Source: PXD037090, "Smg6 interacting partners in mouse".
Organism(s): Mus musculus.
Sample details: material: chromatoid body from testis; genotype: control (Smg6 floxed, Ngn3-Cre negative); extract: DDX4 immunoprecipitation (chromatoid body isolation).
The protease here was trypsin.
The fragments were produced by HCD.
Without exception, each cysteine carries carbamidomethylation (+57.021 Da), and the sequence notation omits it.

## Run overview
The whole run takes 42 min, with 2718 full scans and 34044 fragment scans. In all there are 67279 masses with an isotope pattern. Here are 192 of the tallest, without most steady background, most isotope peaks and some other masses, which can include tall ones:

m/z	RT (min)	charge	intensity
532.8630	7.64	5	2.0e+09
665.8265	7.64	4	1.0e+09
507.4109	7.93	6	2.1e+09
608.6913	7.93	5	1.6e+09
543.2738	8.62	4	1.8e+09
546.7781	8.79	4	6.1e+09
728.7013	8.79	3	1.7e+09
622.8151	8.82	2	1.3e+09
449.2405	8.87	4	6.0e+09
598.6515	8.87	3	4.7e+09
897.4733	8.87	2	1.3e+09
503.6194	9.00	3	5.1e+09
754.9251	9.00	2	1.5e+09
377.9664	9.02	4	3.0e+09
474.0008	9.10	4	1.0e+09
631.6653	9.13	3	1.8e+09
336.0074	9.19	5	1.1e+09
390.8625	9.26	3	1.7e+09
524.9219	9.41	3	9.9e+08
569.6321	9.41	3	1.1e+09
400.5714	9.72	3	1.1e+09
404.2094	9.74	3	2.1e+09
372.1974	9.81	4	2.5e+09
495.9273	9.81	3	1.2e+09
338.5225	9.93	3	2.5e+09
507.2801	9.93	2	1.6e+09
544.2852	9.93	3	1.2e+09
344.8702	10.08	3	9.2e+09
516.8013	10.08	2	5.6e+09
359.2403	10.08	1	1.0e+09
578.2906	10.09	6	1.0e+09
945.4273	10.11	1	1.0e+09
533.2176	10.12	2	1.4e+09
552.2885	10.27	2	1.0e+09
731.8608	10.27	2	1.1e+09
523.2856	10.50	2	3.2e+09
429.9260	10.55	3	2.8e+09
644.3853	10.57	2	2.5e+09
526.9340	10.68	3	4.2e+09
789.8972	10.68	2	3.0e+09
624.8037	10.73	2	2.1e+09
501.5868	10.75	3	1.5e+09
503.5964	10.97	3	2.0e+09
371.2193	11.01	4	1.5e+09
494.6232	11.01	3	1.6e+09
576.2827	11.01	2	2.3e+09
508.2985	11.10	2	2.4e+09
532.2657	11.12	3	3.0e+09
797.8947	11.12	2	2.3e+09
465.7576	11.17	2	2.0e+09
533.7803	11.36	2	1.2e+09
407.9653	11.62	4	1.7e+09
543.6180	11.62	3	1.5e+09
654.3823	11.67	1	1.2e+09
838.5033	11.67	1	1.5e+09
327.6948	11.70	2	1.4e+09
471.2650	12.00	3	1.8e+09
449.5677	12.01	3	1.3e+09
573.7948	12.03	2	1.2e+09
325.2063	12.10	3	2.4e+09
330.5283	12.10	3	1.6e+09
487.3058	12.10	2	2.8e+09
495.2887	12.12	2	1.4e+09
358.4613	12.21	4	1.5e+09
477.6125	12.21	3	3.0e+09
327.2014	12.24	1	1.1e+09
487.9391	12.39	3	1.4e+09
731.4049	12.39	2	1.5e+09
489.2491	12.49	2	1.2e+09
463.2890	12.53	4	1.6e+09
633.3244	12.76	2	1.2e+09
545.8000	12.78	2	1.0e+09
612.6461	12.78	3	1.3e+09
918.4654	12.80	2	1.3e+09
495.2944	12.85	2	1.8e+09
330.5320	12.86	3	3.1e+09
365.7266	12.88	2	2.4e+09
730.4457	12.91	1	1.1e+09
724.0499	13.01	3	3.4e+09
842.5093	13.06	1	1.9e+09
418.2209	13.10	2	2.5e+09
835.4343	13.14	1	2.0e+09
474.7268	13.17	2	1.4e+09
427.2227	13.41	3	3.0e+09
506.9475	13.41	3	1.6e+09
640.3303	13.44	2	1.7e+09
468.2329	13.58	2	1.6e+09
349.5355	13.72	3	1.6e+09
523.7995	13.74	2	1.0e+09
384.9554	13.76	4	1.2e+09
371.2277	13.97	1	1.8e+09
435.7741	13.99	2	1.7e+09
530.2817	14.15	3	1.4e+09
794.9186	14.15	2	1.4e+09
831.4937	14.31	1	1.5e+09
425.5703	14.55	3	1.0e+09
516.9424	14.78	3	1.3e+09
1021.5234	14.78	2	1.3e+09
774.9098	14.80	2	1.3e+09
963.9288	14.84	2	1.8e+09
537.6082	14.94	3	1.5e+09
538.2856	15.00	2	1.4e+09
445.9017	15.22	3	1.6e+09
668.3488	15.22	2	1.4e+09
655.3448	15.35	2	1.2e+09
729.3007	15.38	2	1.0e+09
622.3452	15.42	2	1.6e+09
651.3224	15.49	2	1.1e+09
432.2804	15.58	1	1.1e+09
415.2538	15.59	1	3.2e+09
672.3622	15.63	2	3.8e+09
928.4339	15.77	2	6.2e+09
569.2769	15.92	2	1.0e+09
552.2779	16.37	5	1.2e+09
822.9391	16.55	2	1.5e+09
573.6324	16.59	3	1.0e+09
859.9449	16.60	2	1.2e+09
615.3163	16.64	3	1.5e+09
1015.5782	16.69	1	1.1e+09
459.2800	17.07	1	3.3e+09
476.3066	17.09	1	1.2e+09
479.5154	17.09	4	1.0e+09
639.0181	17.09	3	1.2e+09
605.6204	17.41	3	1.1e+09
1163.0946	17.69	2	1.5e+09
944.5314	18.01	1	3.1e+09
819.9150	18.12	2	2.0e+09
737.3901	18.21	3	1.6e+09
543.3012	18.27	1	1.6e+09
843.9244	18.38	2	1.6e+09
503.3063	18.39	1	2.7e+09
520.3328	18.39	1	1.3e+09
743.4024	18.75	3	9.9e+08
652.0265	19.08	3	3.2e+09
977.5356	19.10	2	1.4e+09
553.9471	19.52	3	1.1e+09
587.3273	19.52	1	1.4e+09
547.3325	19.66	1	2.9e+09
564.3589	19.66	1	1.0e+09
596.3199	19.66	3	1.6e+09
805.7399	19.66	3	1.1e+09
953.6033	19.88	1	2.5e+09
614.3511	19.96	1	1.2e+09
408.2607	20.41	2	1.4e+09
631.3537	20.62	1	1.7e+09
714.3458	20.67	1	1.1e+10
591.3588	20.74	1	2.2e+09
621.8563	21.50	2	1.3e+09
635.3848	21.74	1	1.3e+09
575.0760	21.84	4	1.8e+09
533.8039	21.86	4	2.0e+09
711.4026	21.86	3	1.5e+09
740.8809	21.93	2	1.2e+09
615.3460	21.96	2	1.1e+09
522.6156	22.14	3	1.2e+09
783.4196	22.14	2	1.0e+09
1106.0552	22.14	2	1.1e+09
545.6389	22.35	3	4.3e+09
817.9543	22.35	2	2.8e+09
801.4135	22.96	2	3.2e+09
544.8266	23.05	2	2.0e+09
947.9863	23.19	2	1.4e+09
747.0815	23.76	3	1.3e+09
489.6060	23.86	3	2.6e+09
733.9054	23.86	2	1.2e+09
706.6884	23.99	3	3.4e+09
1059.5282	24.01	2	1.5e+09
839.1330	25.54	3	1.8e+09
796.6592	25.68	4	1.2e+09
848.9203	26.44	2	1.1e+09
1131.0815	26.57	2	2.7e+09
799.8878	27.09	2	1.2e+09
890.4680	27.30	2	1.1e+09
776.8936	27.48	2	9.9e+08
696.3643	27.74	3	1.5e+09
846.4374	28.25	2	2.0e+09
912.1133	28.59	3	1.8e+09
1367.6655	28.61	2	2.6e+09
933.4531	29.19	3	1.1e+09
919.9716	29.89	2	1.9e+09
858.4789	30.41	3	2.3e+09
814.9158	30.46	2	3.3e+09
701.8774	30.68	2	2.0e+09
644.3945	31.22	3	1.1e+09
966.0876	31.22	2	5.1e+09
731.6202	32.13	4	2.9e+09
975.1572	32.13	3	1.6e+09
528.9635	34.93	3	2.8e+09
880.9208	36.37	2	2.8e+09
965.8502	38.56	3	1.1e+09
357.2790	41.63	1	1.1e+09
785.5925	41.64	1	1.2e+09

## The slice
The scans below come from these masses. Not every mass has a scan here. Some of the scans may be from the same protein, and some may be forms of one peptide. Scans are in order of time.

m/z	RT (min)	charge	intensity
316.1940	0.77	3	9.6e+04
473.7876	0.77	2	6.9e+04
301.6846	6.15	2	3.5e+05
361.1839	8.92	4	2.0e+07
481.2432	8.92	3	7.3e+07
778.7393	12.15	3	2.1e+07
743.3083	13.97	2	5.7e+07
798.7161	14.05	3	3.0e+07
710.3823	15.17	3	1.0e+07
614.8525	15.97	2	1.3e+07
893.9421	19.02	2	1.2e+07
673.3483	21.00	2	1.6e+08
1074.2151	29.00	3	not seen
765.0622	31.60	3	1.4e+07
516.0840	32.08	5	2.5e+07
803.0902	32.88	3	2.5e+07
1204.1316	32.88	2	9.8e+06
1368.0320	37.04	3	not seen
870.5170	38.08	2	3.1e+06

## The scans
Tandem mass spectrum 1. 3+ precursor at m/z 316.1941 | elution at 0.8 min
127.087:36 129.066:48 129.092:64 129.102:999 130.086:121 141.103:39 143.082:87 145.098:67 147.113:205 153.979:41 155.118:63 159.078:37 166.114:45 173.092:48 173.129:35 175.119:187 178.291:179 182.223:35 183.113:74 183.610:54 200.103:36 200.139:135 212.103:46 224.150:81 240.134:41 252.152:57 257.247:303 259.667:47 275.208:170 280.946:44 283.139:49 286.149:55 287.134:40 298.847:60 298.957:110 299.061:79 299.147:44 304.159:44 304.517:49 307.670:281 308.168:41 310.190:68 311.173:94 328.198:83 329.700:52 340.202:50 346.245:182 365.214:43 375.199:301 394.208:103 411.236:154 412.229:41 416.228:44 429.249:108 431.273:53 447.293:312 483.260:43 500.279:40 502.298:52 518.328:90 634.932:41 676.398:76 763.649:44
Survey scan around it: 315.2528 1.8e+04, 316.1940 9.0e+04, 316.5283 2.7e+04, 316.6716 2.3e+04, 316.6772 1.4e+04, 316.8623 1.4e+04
Leading candidate: KAAGTATAKK
Match probability: 0.99
Peak identities: 127.087 b3-H2O^2 | 129.102 y1-H2O | 130.086 y1-NH3 | 147.113 y1 | 183.113 b2-NH3 | 200.103 int(AAG) | 200.139 b2 | 224.150 y4^2 | 259.667 y5^2 | 275.208 y2 | 310.190 y6^2 | 311.173 b4-NH3 | 328.198 b4 | 329.700 y7-H2O^2 | 346.245 y3 | 365.214 y8-H2O^2 | 411.236 b5-H2O | 429.249 b5 | 447.293 y4 | 483.260 b6-NH3 | 500.279 b6 | 518.328 y5 | 676.398 y7

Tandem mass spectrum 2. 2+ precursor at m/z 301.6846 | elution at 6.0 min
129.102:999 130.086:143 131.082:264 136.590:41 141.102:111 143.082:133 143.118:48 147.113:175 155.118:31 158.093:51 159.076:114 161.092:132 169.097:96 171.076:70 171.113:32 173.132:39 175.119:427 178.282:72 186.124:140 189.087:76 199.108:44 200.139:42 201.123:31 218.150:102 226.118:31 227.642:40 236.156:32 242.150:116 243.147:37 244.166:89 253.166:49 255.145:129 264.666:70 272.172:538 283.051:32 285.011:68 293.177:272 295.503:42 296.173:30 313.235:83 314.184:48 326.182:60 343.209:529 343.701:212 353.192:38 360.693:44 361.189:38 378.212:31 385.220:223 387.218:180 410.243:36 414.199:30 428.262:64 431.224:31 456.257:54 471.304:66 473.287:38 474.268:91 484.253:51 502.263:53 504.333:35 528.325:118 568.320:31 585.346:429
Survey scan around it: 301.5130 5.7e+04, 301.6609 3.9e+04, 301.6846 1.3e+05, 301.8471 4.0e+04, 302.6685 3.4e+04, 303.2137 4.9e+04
Leading candidate: KAAGGAK
Match probability: 0.80
Peak identities: 129.102 y1-H2O | 130.086 y1-NH3 | 147.113 y1 | 200.139 b2 | 201.123 y2-NH3 | 218.150 y2 | 253.166 b3-H2O | 314.184 y4-H2O | 385.220 b5 | 428.262 a6 | 456.257 b6 | 474.268 y6

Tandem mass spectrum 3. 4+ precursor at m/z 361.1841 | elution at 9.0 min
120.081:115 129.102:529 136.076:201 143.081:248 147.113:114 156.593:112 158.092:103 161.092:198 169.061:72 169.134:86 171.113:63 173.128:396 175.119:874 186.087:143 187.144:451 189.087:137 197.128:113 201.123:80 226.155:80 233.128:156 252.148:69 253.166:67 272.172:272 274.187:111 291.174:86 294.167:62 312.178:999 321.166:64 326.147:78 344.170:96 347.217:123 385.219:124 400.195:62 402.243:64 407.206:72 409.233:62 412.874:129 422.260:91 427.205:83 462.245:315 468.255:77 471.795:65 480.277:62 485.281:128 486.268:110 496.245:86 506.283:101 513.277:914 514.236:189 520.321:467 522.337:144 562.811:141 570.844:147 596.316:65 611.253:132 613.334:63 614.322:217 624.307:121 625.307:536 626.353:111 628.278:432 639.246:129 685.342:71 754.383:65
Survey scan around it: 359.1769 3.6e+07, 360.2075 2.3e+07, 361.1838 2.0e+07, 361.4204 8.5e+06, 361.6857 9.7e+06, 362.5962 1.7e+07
Leading candidate: STLRDQINSDHR
Match probability: 0.99
Peak identities: 156.593 y2^2 | 158.092 y1-NH3 | 161.092 a2 | 175.119 y1 | 189.087 b2 | 294.167 y2-H2O | 312.178 y2 | 385.219 int(LRD) | 400.195 int(RDQ) | 427.205 y3 | 486.268 int(TLRD) | 513.277 int(LRDQ) | 514.236 y4 | 611.253 y5-NH3 | 628.278 y5

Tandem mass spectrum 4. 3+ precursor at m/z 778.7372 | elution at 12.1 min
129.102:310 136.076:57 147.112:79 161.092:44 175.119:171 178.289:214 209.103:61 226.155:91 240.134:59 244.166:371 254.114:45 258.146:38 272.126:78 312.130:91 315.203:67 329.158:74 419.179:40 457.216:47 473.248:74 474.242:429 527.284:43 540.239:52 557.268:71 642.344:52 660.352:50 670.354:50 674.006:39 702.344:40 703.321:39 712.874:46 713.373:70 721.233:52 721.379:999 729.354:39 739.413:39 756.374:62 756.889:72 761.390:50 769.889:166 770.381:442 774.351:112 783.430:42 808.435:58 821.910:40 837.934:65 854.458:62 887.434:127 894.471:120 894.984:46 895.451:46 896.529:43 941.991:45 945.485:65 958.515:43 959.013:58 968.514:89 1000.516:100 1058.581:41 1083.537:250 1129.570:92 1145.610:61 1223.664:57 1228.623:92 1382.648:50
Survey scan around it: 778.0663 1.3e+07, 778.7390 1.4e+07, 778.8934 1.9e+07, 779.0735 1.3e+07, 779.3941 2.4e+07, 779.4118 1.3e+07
Leading candidate: STTEKLTVQNSSLHDIQHAPK
Match probability: 0.99
Peak identities: 129.102 y1-H2O | 147.112 y1 | 161.092 a2 | 226.155 y2-H2O | 244.166 y2 | 272.126 b3-H2O | 315.203 y3 | 419.179 b4 | 473.248 y8^2 | 642.344 b6-H2O | 660.352 b6 | 729.354 y13-NH3^2 | 761.390 b7 | 808.435 y7 | 837.934 y15^2 | 894.471 y16^2 | 941.991 b17^2 | 945.485 y8 | 958.515 y17^2 | 959.013 y17^2+i | 1058.581 y9 | 1145.610 y10

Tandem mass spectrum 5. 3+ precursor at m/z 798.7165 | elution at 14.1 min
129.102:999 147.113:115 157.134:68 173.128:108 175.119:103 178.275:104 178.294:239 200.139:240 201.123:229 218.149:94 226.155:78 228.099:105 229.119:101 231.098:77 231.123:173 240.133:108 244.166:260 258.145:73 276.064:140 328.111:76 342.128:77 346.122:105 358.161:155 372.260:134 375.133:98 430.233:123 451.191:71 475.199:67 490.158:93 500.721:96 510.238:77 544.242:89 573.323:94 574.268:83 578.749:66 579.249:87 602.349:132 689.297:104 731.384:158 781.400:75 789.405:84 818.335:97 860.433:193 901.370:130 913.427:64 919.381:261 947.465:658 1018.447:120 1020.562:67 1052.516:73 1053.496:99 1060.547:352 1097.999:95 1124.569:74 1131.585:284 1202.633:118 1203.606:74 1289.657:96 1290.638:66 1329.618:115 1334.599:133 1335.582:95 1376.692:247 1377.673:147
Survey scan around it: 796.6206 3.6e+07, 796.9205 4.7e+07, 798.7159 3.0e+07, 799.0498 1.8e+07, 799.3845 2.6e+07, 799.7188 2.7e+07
Leading candidate: AKCDVDETVSSAALSEETEKPK
Match probability: 0.99
Peak identities: 129.102 y1-H2O | 147.113 y1 | 173.128 int(TV-CO) | 200.139 b2 | 201.123 int(TV) | 226.155 y2-H2O | 231.098 int(ET) | 240.133 int(EK-H2O) | 244.166 y2 | 258.145 int(EK) | 276.064 int(CD) | 328.111 int(DET-H2O) | 346.122 int(DET) | 372.260 y3 | 375.133 int(CDV) | 451.191 b8-H2O^2 | 475.199 b4 | 490.158 int(CDVD) | 500.721 b9-H2O^2 | 544.242 b10-H2O^2 | 574.268 b5 | 602.349 y5 | 689.297 b6 | 731.384 y6 | 818.335 b7 | 860.433 y7 | 901.370 b8-H2O | 919.381 b8 | 947.465 y8 | 1018.447 b9 | 1060.547 y9 | 1097.999 y20^2 | 1131.585 y10 | 1202.633 y11 | 1289.657 y12 | 1334.599 b13 | 1376.692 y13

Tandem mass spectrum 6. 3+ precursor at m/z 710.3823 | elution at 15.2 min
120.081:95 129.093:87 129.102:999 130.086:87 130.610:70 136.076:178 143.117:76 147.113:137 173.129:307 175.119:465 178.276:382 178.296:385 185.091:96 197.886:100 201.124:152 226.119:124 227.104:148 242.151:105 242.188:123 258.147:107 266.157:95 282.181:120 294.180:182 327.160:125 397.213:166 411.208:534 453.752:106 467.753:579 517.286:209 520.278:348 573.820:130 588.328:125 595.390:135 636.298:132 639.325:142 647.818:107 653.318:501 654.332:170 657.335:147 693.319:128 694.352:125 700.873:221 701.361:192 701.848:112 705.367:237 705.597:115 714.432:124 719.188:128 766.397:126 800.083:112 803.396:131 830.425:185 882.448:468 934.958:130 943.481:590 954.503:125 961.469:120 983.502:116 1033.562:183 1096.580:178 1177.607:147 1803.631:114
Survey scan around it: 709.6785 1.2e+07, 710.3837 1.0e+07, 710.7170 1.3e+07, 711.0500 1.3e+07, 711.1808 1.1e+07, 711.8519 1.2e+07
Leading candidate: KLCNHPALVLTPQHPEFK
Match probability: 0.99
Peak identities: 120.081 imm(F) | 129.102 y1-H2O | 130.086 y1-NH3 | 147.113 y1 | 242.188 b2 | 282.181 int(PAL) | 294.180 y2 | 327.160 b5^2 | 411.208 b7^2 | 467.753 b8^2 | 517.286 b9^2 | 520.278 y4 | 573.820 b10^2 | 636.298 b5-NH3 | 639.325 y5-H2O | 653.318 b5 | 657.335 y5 | 803.396 b7-H2O | 882.448 y7 | 983.502 y8 | 1033.562 b9 | 1096.580 y9

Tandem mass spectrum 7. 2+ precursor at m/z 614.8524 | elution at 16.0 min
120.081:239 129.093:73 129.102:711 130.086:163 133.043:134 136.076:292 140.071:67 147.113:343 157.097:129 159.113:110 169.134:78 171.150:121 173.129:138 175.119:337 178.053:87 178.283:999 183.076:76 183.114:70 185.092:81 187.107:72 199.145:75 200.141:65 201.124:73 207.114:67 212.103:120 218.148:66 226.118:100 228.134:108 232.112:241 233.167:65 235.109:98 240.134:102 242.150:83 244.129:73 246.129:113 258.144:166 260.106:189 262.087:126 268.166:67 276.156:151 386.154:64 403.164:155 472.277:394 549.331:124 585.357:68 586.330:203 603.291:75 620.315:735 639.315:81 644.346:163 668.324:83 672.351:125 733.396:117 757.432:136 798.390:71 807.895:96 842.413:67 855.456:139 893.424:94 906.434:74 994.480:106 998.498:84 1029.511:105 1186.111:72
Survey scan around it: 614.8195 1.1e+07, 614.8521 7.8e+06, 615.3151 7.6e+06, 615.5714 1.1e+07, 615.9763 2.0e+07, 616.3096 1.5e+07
Leading candidate: MGVDKIIPVEK
Match probability: 0.99
Peak identities: 129.102 y1-H2O | 130.086 y1-NH3 | 147.113 y1 | 258.144 y2-H2O | 276.156 y2 | 403.164 b4 | 472.277 y4 | 549.331 y10^2 | 585.357 y5 | 644.346 b6 | 757.432 b7

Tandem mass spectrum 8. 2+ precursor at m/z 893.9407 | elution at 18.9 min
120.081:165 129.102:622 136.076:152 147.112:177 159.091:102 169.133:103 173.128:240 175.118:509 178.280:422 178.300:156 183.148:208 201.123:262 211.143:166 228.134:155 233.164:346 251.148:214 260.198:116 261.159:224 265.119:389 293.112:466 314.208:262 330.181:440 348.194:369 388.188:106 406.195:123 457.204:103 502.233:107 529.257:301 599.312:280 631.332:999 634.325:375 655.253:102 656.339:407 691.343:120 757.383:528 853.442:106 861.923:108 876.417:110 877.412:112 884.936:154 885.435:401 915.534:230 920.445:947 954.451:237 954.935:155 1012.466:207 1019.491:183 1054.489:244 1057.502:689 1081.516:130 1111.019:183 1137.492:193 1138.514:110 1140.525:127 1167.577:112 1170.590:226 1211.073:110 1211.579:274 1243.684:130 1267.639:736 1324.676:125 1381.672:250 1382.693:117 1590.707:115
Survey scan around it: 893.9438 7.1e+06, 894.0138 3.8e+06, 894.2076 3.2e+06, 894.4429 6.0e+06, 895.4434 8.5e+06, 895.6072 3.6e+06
Leading candidate: EYLNPLHYTGPPTER
Match probability: 0.99
Peak identities: 136.076 imm(Y) | 175.118 y1 | 183.148 int(PL-CO) | 211.143 int(PL) | 228.134 int(LN) | 251.148 int(LH) | 265.119 a2 | 293.112 b2 | 388.188 b3-H2O | 406.195 b3 | 502.233 b4-H2O | 529.257 y9^2 | 599.312 y5 | 634.325 y11^2 | 656.339 y6 | 691.343 y12^2 | 757.383 y7 | 884.936 precursor-H2O^2 | 885.435 precursor-NH3^2 | 920.445 y8 | 1057.502 y9 | 1170.590 y10 | 1267.639 y11 | 1381.672 y12

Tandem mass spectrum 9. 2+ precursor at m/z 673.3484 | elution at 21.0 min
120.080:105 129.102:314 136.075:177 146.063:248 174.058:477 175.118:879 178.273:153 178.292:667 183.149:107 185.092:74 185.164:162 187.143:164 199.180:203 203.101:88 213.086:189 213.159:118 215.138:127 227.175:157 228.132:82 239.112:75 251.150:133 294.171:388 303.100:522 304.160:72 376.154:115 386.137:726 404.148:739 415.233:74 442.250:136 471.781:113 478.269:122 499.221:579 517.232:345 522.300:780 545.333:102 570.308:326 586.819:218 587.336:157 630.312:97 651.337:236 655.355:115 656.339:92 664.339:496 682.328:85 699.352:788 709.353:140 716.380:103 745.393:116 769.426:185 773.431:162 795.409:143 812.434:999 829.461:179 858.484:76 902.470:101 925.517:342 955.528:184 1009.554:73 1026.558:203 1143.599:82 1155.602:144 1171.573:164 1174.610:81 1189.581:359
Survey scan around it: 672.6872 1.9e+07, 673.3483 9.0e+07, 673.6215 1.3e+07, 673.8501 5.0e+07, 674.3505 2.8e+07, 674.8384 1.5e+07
Leading candidate: (ac)-METILEQQRR
Match probability: 0.99
Peak identities: 146.063 a1 | 174.058 b1 | 175.118 y1 | 187.143 int(TI-CO) | 199.180 int(IL-CO) | 215.138 int(TI) | 227.175 int(IL) | 303.100 b2 | 376.154 a3 | 386.137 b3-H2O | 404.148 b3 | 415.233 y6^2 | 442.250 y3-NH3 | 471.781 y7^2 | 499.221 b4-H2O | 517.232 b4 | 522.300 y8^2 | 570.308 y4-NH3 | 586.819 y9^2 | 587.336 y4 | 630.312 b5 | 664.339 precursor-H2O^2 | 699.352 y5-NH3 | 716.380 y5 | 812.434 y6-NH3 | 829.461 y6 | 925.517 y7-NH3 | 1026.558 y8-NH3 | 1155.602 y9-NH3 | 1171.573 b9

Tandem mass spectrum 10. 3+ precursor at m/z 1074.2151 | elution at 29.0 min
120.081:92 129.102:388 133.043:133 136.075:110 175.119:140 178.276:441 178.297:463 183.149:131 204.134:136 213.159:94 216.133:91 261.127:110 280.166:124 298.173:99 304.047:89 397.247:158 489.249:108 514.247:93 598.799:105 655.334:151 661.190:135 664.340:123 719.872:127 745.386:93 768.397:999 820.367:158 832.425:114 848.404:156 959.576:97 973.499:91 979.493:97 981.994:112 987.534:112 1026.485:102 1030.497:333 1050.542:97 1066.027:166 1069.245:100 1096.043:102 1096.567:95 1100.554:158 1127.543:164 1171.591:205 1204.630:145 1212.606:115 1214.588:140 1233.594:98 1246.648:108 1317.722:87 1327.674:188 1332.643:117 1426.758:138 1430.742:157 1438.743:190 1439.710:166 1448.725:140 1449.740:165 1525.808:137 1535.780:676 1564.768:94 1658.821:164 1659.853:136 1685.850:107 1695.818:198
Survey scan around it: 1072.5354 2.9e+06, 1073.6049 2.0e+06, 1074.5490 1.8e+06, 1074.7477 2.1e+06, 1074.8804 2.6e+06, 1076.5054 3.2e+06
Leading candidate: SKLAECMPLPSLVVCPPTLTGHWVDEVGK
Match probability: 0.90
Peak identities: 129.102 y1-H2O | 133.043 imm(C(cam)) | 204.134 y2 | 213.159 int(LV) | 216.133 b2 | 280.166 int(LPS-H2O) | 298.173 int(LPS) | 397.247 int(PSLV) | 598.799 b11-H2O^2 | 655.334 b12-H2O^2 | 664.340 b12^2 | 719.872 y13^2 | 768.397 y14^2 | 820.367 b7 | 832.425 y7 | 848.404 y15^2 | 981.994 b18-H2O^2 | 1026.485 y9 | 1030.497 b9 | 1096.043 y20^2 | 1127.543 b10 | 1214.588 b11 | 1327.674 b12 | 1426.758 b13 | 1438.743 y13 | 1525.808 b14 | 1535.780 y14 | 1685.850 b15 | 1695.818 y15

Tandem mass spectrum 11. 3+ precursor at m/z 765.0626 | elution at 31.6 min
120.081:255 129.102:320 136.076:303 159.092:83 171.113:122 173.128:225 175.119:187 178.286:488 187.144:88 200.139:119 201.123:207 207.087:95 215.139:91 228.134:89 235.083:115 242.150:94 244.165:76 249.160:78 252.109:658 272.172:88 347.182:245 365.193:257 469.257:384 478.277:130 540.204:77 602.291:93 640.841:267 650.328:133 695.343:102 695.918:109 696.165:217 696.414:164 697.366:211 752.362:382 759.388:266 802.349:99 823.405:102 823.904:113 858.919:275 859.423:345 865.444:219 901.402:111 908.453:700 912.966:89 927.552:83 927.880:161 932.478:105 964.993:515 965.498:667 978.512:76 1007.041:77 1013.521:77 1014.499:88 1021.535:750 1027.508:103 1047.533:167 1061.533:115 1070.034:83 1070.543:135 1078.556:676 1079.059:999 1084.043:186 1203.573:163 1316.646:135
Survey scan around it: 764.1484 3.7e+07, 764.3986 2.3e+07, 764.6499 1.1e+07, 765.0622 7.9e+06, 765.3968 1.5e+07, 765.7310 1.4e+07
Leading candidate: HNLIVASYDVVRNDIDFFR
Match probability: 0.99
Peak identities: 120.081 imm(F) | 136.076 imm(Y) | 171.113 int(VA) | 175.119 y1 | 200.139 int(NL-CO) | 228.134 int(NL) | 235.083 b2-NH3 | 252.109 b2 | 347.182 b3-H2O | 365.193 b3 | 469.257 y3 | 478.277 b4 | 640.841 y10^2 | 697.366 y5 | 759.388 precursor-NH3^3 | 823.405 y13^2 | 823.904 y13^2+i | 858.919 y14^2 | 859.423 y14^2+i | 908.453 y15^2 | 912.966 b16^2 | 964.993 y16^2 | 965.498 y16^2+i | 1021.535 y17^2 | 1078.556 y18^2 | 1079.059 y18^2+i

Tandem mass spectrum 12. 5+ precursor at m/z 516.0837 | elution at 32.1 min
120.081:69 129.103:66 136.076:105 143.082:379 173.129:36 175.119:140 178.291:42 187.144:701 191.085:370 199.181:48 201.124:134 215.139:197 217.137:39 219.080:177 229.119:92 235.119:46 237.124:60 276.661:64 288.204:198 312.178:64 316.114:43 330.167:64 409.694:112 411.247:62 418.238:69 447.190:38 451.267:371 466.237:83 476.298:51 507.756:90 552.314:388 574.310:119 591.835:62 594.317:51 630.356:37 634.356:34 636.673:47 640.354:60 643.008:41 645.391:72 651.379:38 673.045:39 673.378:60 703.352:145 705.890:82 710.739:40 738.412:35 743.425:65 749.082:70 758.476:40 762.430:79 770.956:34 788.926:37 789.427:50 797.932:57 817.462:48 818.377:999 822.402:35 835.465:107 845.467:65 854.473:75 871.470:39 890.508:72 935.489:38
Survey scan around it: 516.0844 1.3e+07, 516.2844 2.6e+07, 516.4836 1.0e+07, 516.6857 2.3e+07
Leading candidate: SMLDIVEHDLLKPHLPSVTYLR
Match probability: 0.99
Peak identities: 136.076 imm(Y) | 175.119 y1 | 191.085 a2 | 219.080 b2 | 276.661 y4^2 | 288.204 y2 | 418.238 y7^2 | 447.190 b4 | 451.267 y3 | 476.298 int(LKPH) | 552.314 y4 | 591.835 y10^2 | 634.356 y5-NH3 | 651.379 y5 | 673.045 y17^3 | 673.378 y17^3+i | 710.739 y18^3 | 738.412 y6 | 749.082 y19^3 | 817.462 y7-H2O | 835.465 y7 | 871.470 b15^2

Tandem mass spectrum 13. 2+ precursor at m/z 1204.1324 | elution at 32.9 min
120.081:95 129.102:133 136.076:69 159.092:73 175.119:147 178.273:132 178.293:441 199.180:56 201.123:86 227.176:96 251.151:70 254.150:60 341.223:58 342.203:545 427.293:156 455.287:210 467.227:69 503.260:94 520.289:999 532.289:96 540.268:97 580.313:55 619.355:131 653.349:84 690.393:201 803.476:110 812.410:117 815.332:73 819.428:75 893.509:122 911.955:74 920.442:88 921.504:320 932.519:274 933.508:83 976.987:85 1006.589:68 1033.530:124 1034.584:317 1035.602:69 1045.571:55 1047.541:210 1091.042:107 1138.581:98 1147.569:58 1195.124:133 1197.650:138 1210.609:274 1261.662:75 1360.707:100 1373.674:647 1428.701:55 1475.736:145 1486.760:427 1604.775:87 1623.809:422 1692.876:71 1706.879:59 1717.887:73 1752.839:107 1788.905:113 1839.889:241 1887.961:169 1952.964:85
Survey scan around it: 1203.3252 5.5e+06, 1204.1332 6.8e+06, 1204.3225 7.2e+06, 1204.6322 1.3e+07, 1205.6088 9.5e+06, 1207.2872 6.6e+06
Leading candidate: LLDILSEHLYYDEIAVPFTR
Match probability: 0.99
Peak identities: 120.081 imm(F) | 136.076 imm(Y) | 175.119 y1 | 199.180 a2 | 201.123 int(LS) | 227.176 b2 | 251.151 int(HL) | 342.203 b3 | 427.293 a4 | 455.287 b4 | 467.227 int(LSEH) | 503.260 y4-NH3 | 520.289 y4 | 619.355 y5 | 690.393 y6 | 803.476 y7 | 812.410 y13^2 | 893.509 a8 | 920.442 y15^2 | 921.504 b8 | 932.519 y8 | 976.987 y16^2 | 1006.589 a9 | 1033.530 y17^2 | 1034.584 b9 | 1047.541 y9 | 1091.042 y18^2 | 1138.581 y19-H2O^2 | 1147.569 y19^2 | 1195.124 precursor-H2O^2 | 1197.650 b10 | 1210.609 y10 | 1360.707 b11 | 1373.674 y11 | 1475.736 b12 | 1486.760 y12 | 1604.775 b13 | 1623.809 y13 | 1717.887 b14 | 1752.839 y14 | 1788.905 b15 | 1839.889 y15 | 1887.961 b16 | 1952.964 y16

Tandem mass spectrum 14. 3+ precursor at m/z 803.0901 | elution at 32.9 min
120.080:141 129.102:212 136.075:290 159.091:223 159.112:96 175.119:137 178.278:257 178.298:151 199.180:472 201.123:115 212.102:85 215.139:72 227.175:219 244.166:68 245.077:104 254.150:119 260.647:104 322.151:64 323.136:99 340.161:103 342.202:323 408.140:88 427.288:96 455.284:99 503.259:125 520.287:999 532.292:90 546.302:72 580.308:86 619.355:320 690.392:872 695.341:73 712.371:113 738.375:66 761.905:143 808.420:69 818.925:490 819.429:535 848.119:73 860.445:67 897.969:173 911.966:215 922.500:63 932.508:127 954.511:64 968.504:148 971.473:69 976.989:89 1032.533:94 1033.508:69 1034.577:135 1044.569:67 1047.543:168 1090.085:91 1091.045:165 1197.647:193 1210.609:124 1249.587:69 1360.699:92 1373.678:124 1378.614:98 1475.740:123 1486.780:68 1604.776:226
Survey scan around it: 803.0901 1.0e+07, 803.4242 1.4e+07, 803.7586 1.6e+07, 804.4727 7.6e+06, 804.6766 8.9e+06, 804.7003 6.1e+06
The same neutral mass as scan 13, in a different charge state and at about the same time. Shared peaks include scan 13's y4, y5, y6, y9, y10, y11, y16^2 and y18^2.
Leading candidate: LLDILSEHLYYDEIAVPFTR
Match probability: 0.99
Peak identities: 120.080 imm(F) | 136.075 imm(Y) | 175.119 y1 | 199.180 a2 | 201.123 int(LS) | 227.175 b2 | 245.077 int(DE) | 260.647 y4^2 | 342.202 b3 | 408.140 int(YDE) | 427.288 a4 | 455.284 b4 | 503.259 y4-NH3 | 520.287 y4 | 619.355 y5 | 690.392 y6 | 738.375 b12^2 | 976.989 y16^2 | 1034.577 b9 | 1047.543 y9 | 1091.045 y18^2 | 1197.647 b10 | 1210.609 y10 | 1373.678 y11 | 1475.740 b12 | 1604.776 b13

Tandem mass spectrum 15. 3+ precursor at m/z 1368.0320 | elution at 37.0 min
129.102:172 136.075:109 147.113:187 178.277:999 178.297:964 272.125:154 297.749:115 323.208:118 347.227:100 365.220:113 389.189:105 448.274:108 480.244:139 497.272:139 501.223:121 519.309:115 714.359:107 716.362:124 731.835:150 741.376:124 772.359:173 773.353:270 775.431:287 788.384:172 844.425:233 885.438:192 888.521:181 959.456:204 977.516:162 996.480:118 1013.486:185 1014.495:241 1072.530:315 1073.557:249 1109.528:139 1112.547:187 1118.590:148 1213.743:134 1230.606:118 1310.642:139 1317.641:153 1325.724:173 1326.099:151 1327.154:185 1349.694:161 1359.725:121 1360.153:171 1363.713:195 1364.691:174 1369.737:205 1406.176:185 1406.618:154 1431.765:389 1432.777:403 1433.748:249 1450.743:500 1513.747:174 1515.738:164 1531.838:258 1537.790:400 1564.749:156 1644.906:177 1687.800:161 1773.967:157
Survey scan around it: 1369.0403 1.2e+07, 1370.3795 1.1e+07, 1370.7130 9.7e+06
Leading candidate: MKEDVLQDLPPKIIQDYYCTLSPLQVQLYEDFAK isolated at M+1
Match probability: 0.85
Peak identities: 129.102 y1-H2O | 136.075 imm(Y) | 147.113 y1 | 323.208 int(PPK) | 365.220 y3 | 389.189 b3 | 480.244 y4 | 716.362 b6 | 772.359 y6 | 844.425 b7 | 885.438 y7 | 959.456 b8 | 996.480 y8-NH3 | 1013.486 y8 | 1014.495 y8+i | 1072.530 b9 | 1112.547 y9 | 1317.641 b22-NH3^2 | 1433.748 y12-NH3 | 1450.743 y12 | 1537.790 y13

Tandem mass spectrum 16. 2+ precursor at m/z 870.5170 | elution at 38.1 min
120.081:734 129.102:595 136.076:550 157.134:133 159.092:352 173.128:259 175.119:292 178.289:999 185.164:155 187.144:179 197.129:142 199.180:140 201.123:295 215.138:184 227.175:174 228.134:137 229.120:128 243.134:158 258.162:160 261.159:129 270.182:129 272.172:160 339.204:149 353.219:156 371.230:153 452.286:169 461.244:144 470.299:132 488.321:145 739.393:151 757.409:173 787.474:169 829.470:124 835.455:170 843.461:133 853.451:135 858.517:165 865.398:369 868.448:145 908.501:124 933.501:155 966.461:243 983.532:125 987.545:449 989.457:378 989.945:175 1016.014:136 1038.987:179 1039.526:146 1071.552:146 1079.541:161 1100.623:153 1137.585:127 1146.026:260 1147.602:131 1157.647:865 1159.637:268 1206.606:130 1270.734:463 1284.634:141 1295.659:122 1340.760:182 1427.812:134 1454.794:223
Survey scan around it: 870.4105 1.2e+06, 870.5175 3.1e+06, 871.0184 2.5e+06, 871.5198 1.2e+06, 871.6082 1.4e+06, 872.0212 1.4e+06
Leading candidate: SLLGVLGIEAALDSLIR
Match probability: 0.99
Peak identities: 173.128 a2 | 175.119 y1 | 201.123 b2 | 270.182 int(LGV) | 353.219 b4-H2O | 371.230 b4 | 452.286 b5-H2O | 470.299 b5 | 488.321 y4 | 787.474 y7 | 858.517 y8 | 987.545 y9 | 1100.623 y10 | 1157.647 y11 | 1270.734 y12

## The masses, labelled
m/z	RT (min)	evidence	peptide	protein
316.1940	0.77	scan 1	KAAGTATAKK	H1-4
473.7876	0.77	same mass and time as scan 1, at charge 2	KAAGTATAKK	H1-4
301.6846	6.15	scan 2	KAAGGAK (uncertain)	H1-4, if the peptide is right
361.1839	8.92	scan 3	STLRDQINSDHR	Sf3a3
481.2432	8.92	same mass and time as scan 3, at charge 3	STLRDQINSDHR	Sf3a3
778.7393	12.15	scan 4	STTEKLTVQNSSLHDIQHAPK	Btaf1
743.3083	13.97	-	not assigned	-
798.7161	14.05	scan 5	AKCDVDETVSSAALSEETEKPK	Btaf1
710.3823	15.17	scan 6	KLCNHPALVLTPQHPEFK	Btaf1
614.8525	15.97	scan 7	MGVDKIIPVEK	Mapre3
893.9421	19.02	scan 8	EYLNPLHYTGPPTER	Btaf1
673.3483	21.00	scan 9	(ac)-METILEQQRR	Sf3a3
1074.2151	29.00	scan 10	SKLAECMPLPSLVVCPPTLTGHWVDEVGK	Btaf1
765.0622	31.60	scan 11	HNLIVASYDVVRNDIDFFR	Btaf1
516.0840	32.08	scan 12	SMLDIVEHDLLKPHLPSVTYLR	Btaf1
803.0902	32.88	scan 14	LLDILSEHLYYDEIAVPFTR	Btaf1
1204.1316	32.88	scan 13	LLDILSEHLYYDEIAVPFTR	Btaf1
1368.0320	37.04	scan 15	MKEDVLQDLPPKIIQDYYCTLSPLQVQLYEDFAK isolated at M+1	Btaf1
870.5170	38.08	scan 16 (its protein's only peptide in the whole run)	SLLGVLGIEAALDSLIR	Cenpp (rests on one peptide)

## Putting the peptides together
- Scans 3 and 9: 2 peptides of Splicing factor 3A subunit 3 (Sf3a3, Q9D554). These scans cover residues 1-10 and 31-42 of its 501 residues.
- Scans 4, 5, 6, 8, 10, 11, 12, 13, 14 and 15: 9 peptides of B-TFIID TATA-box binding protein associated factor 1 (Btaf1, E9QAE3). These scans cover residues 753-772, 1318-1346, 1351-1365, 1375-1393, 1503-1536, 1539-1560, 1576-1614 and 1654-1675 of its 1848 residues.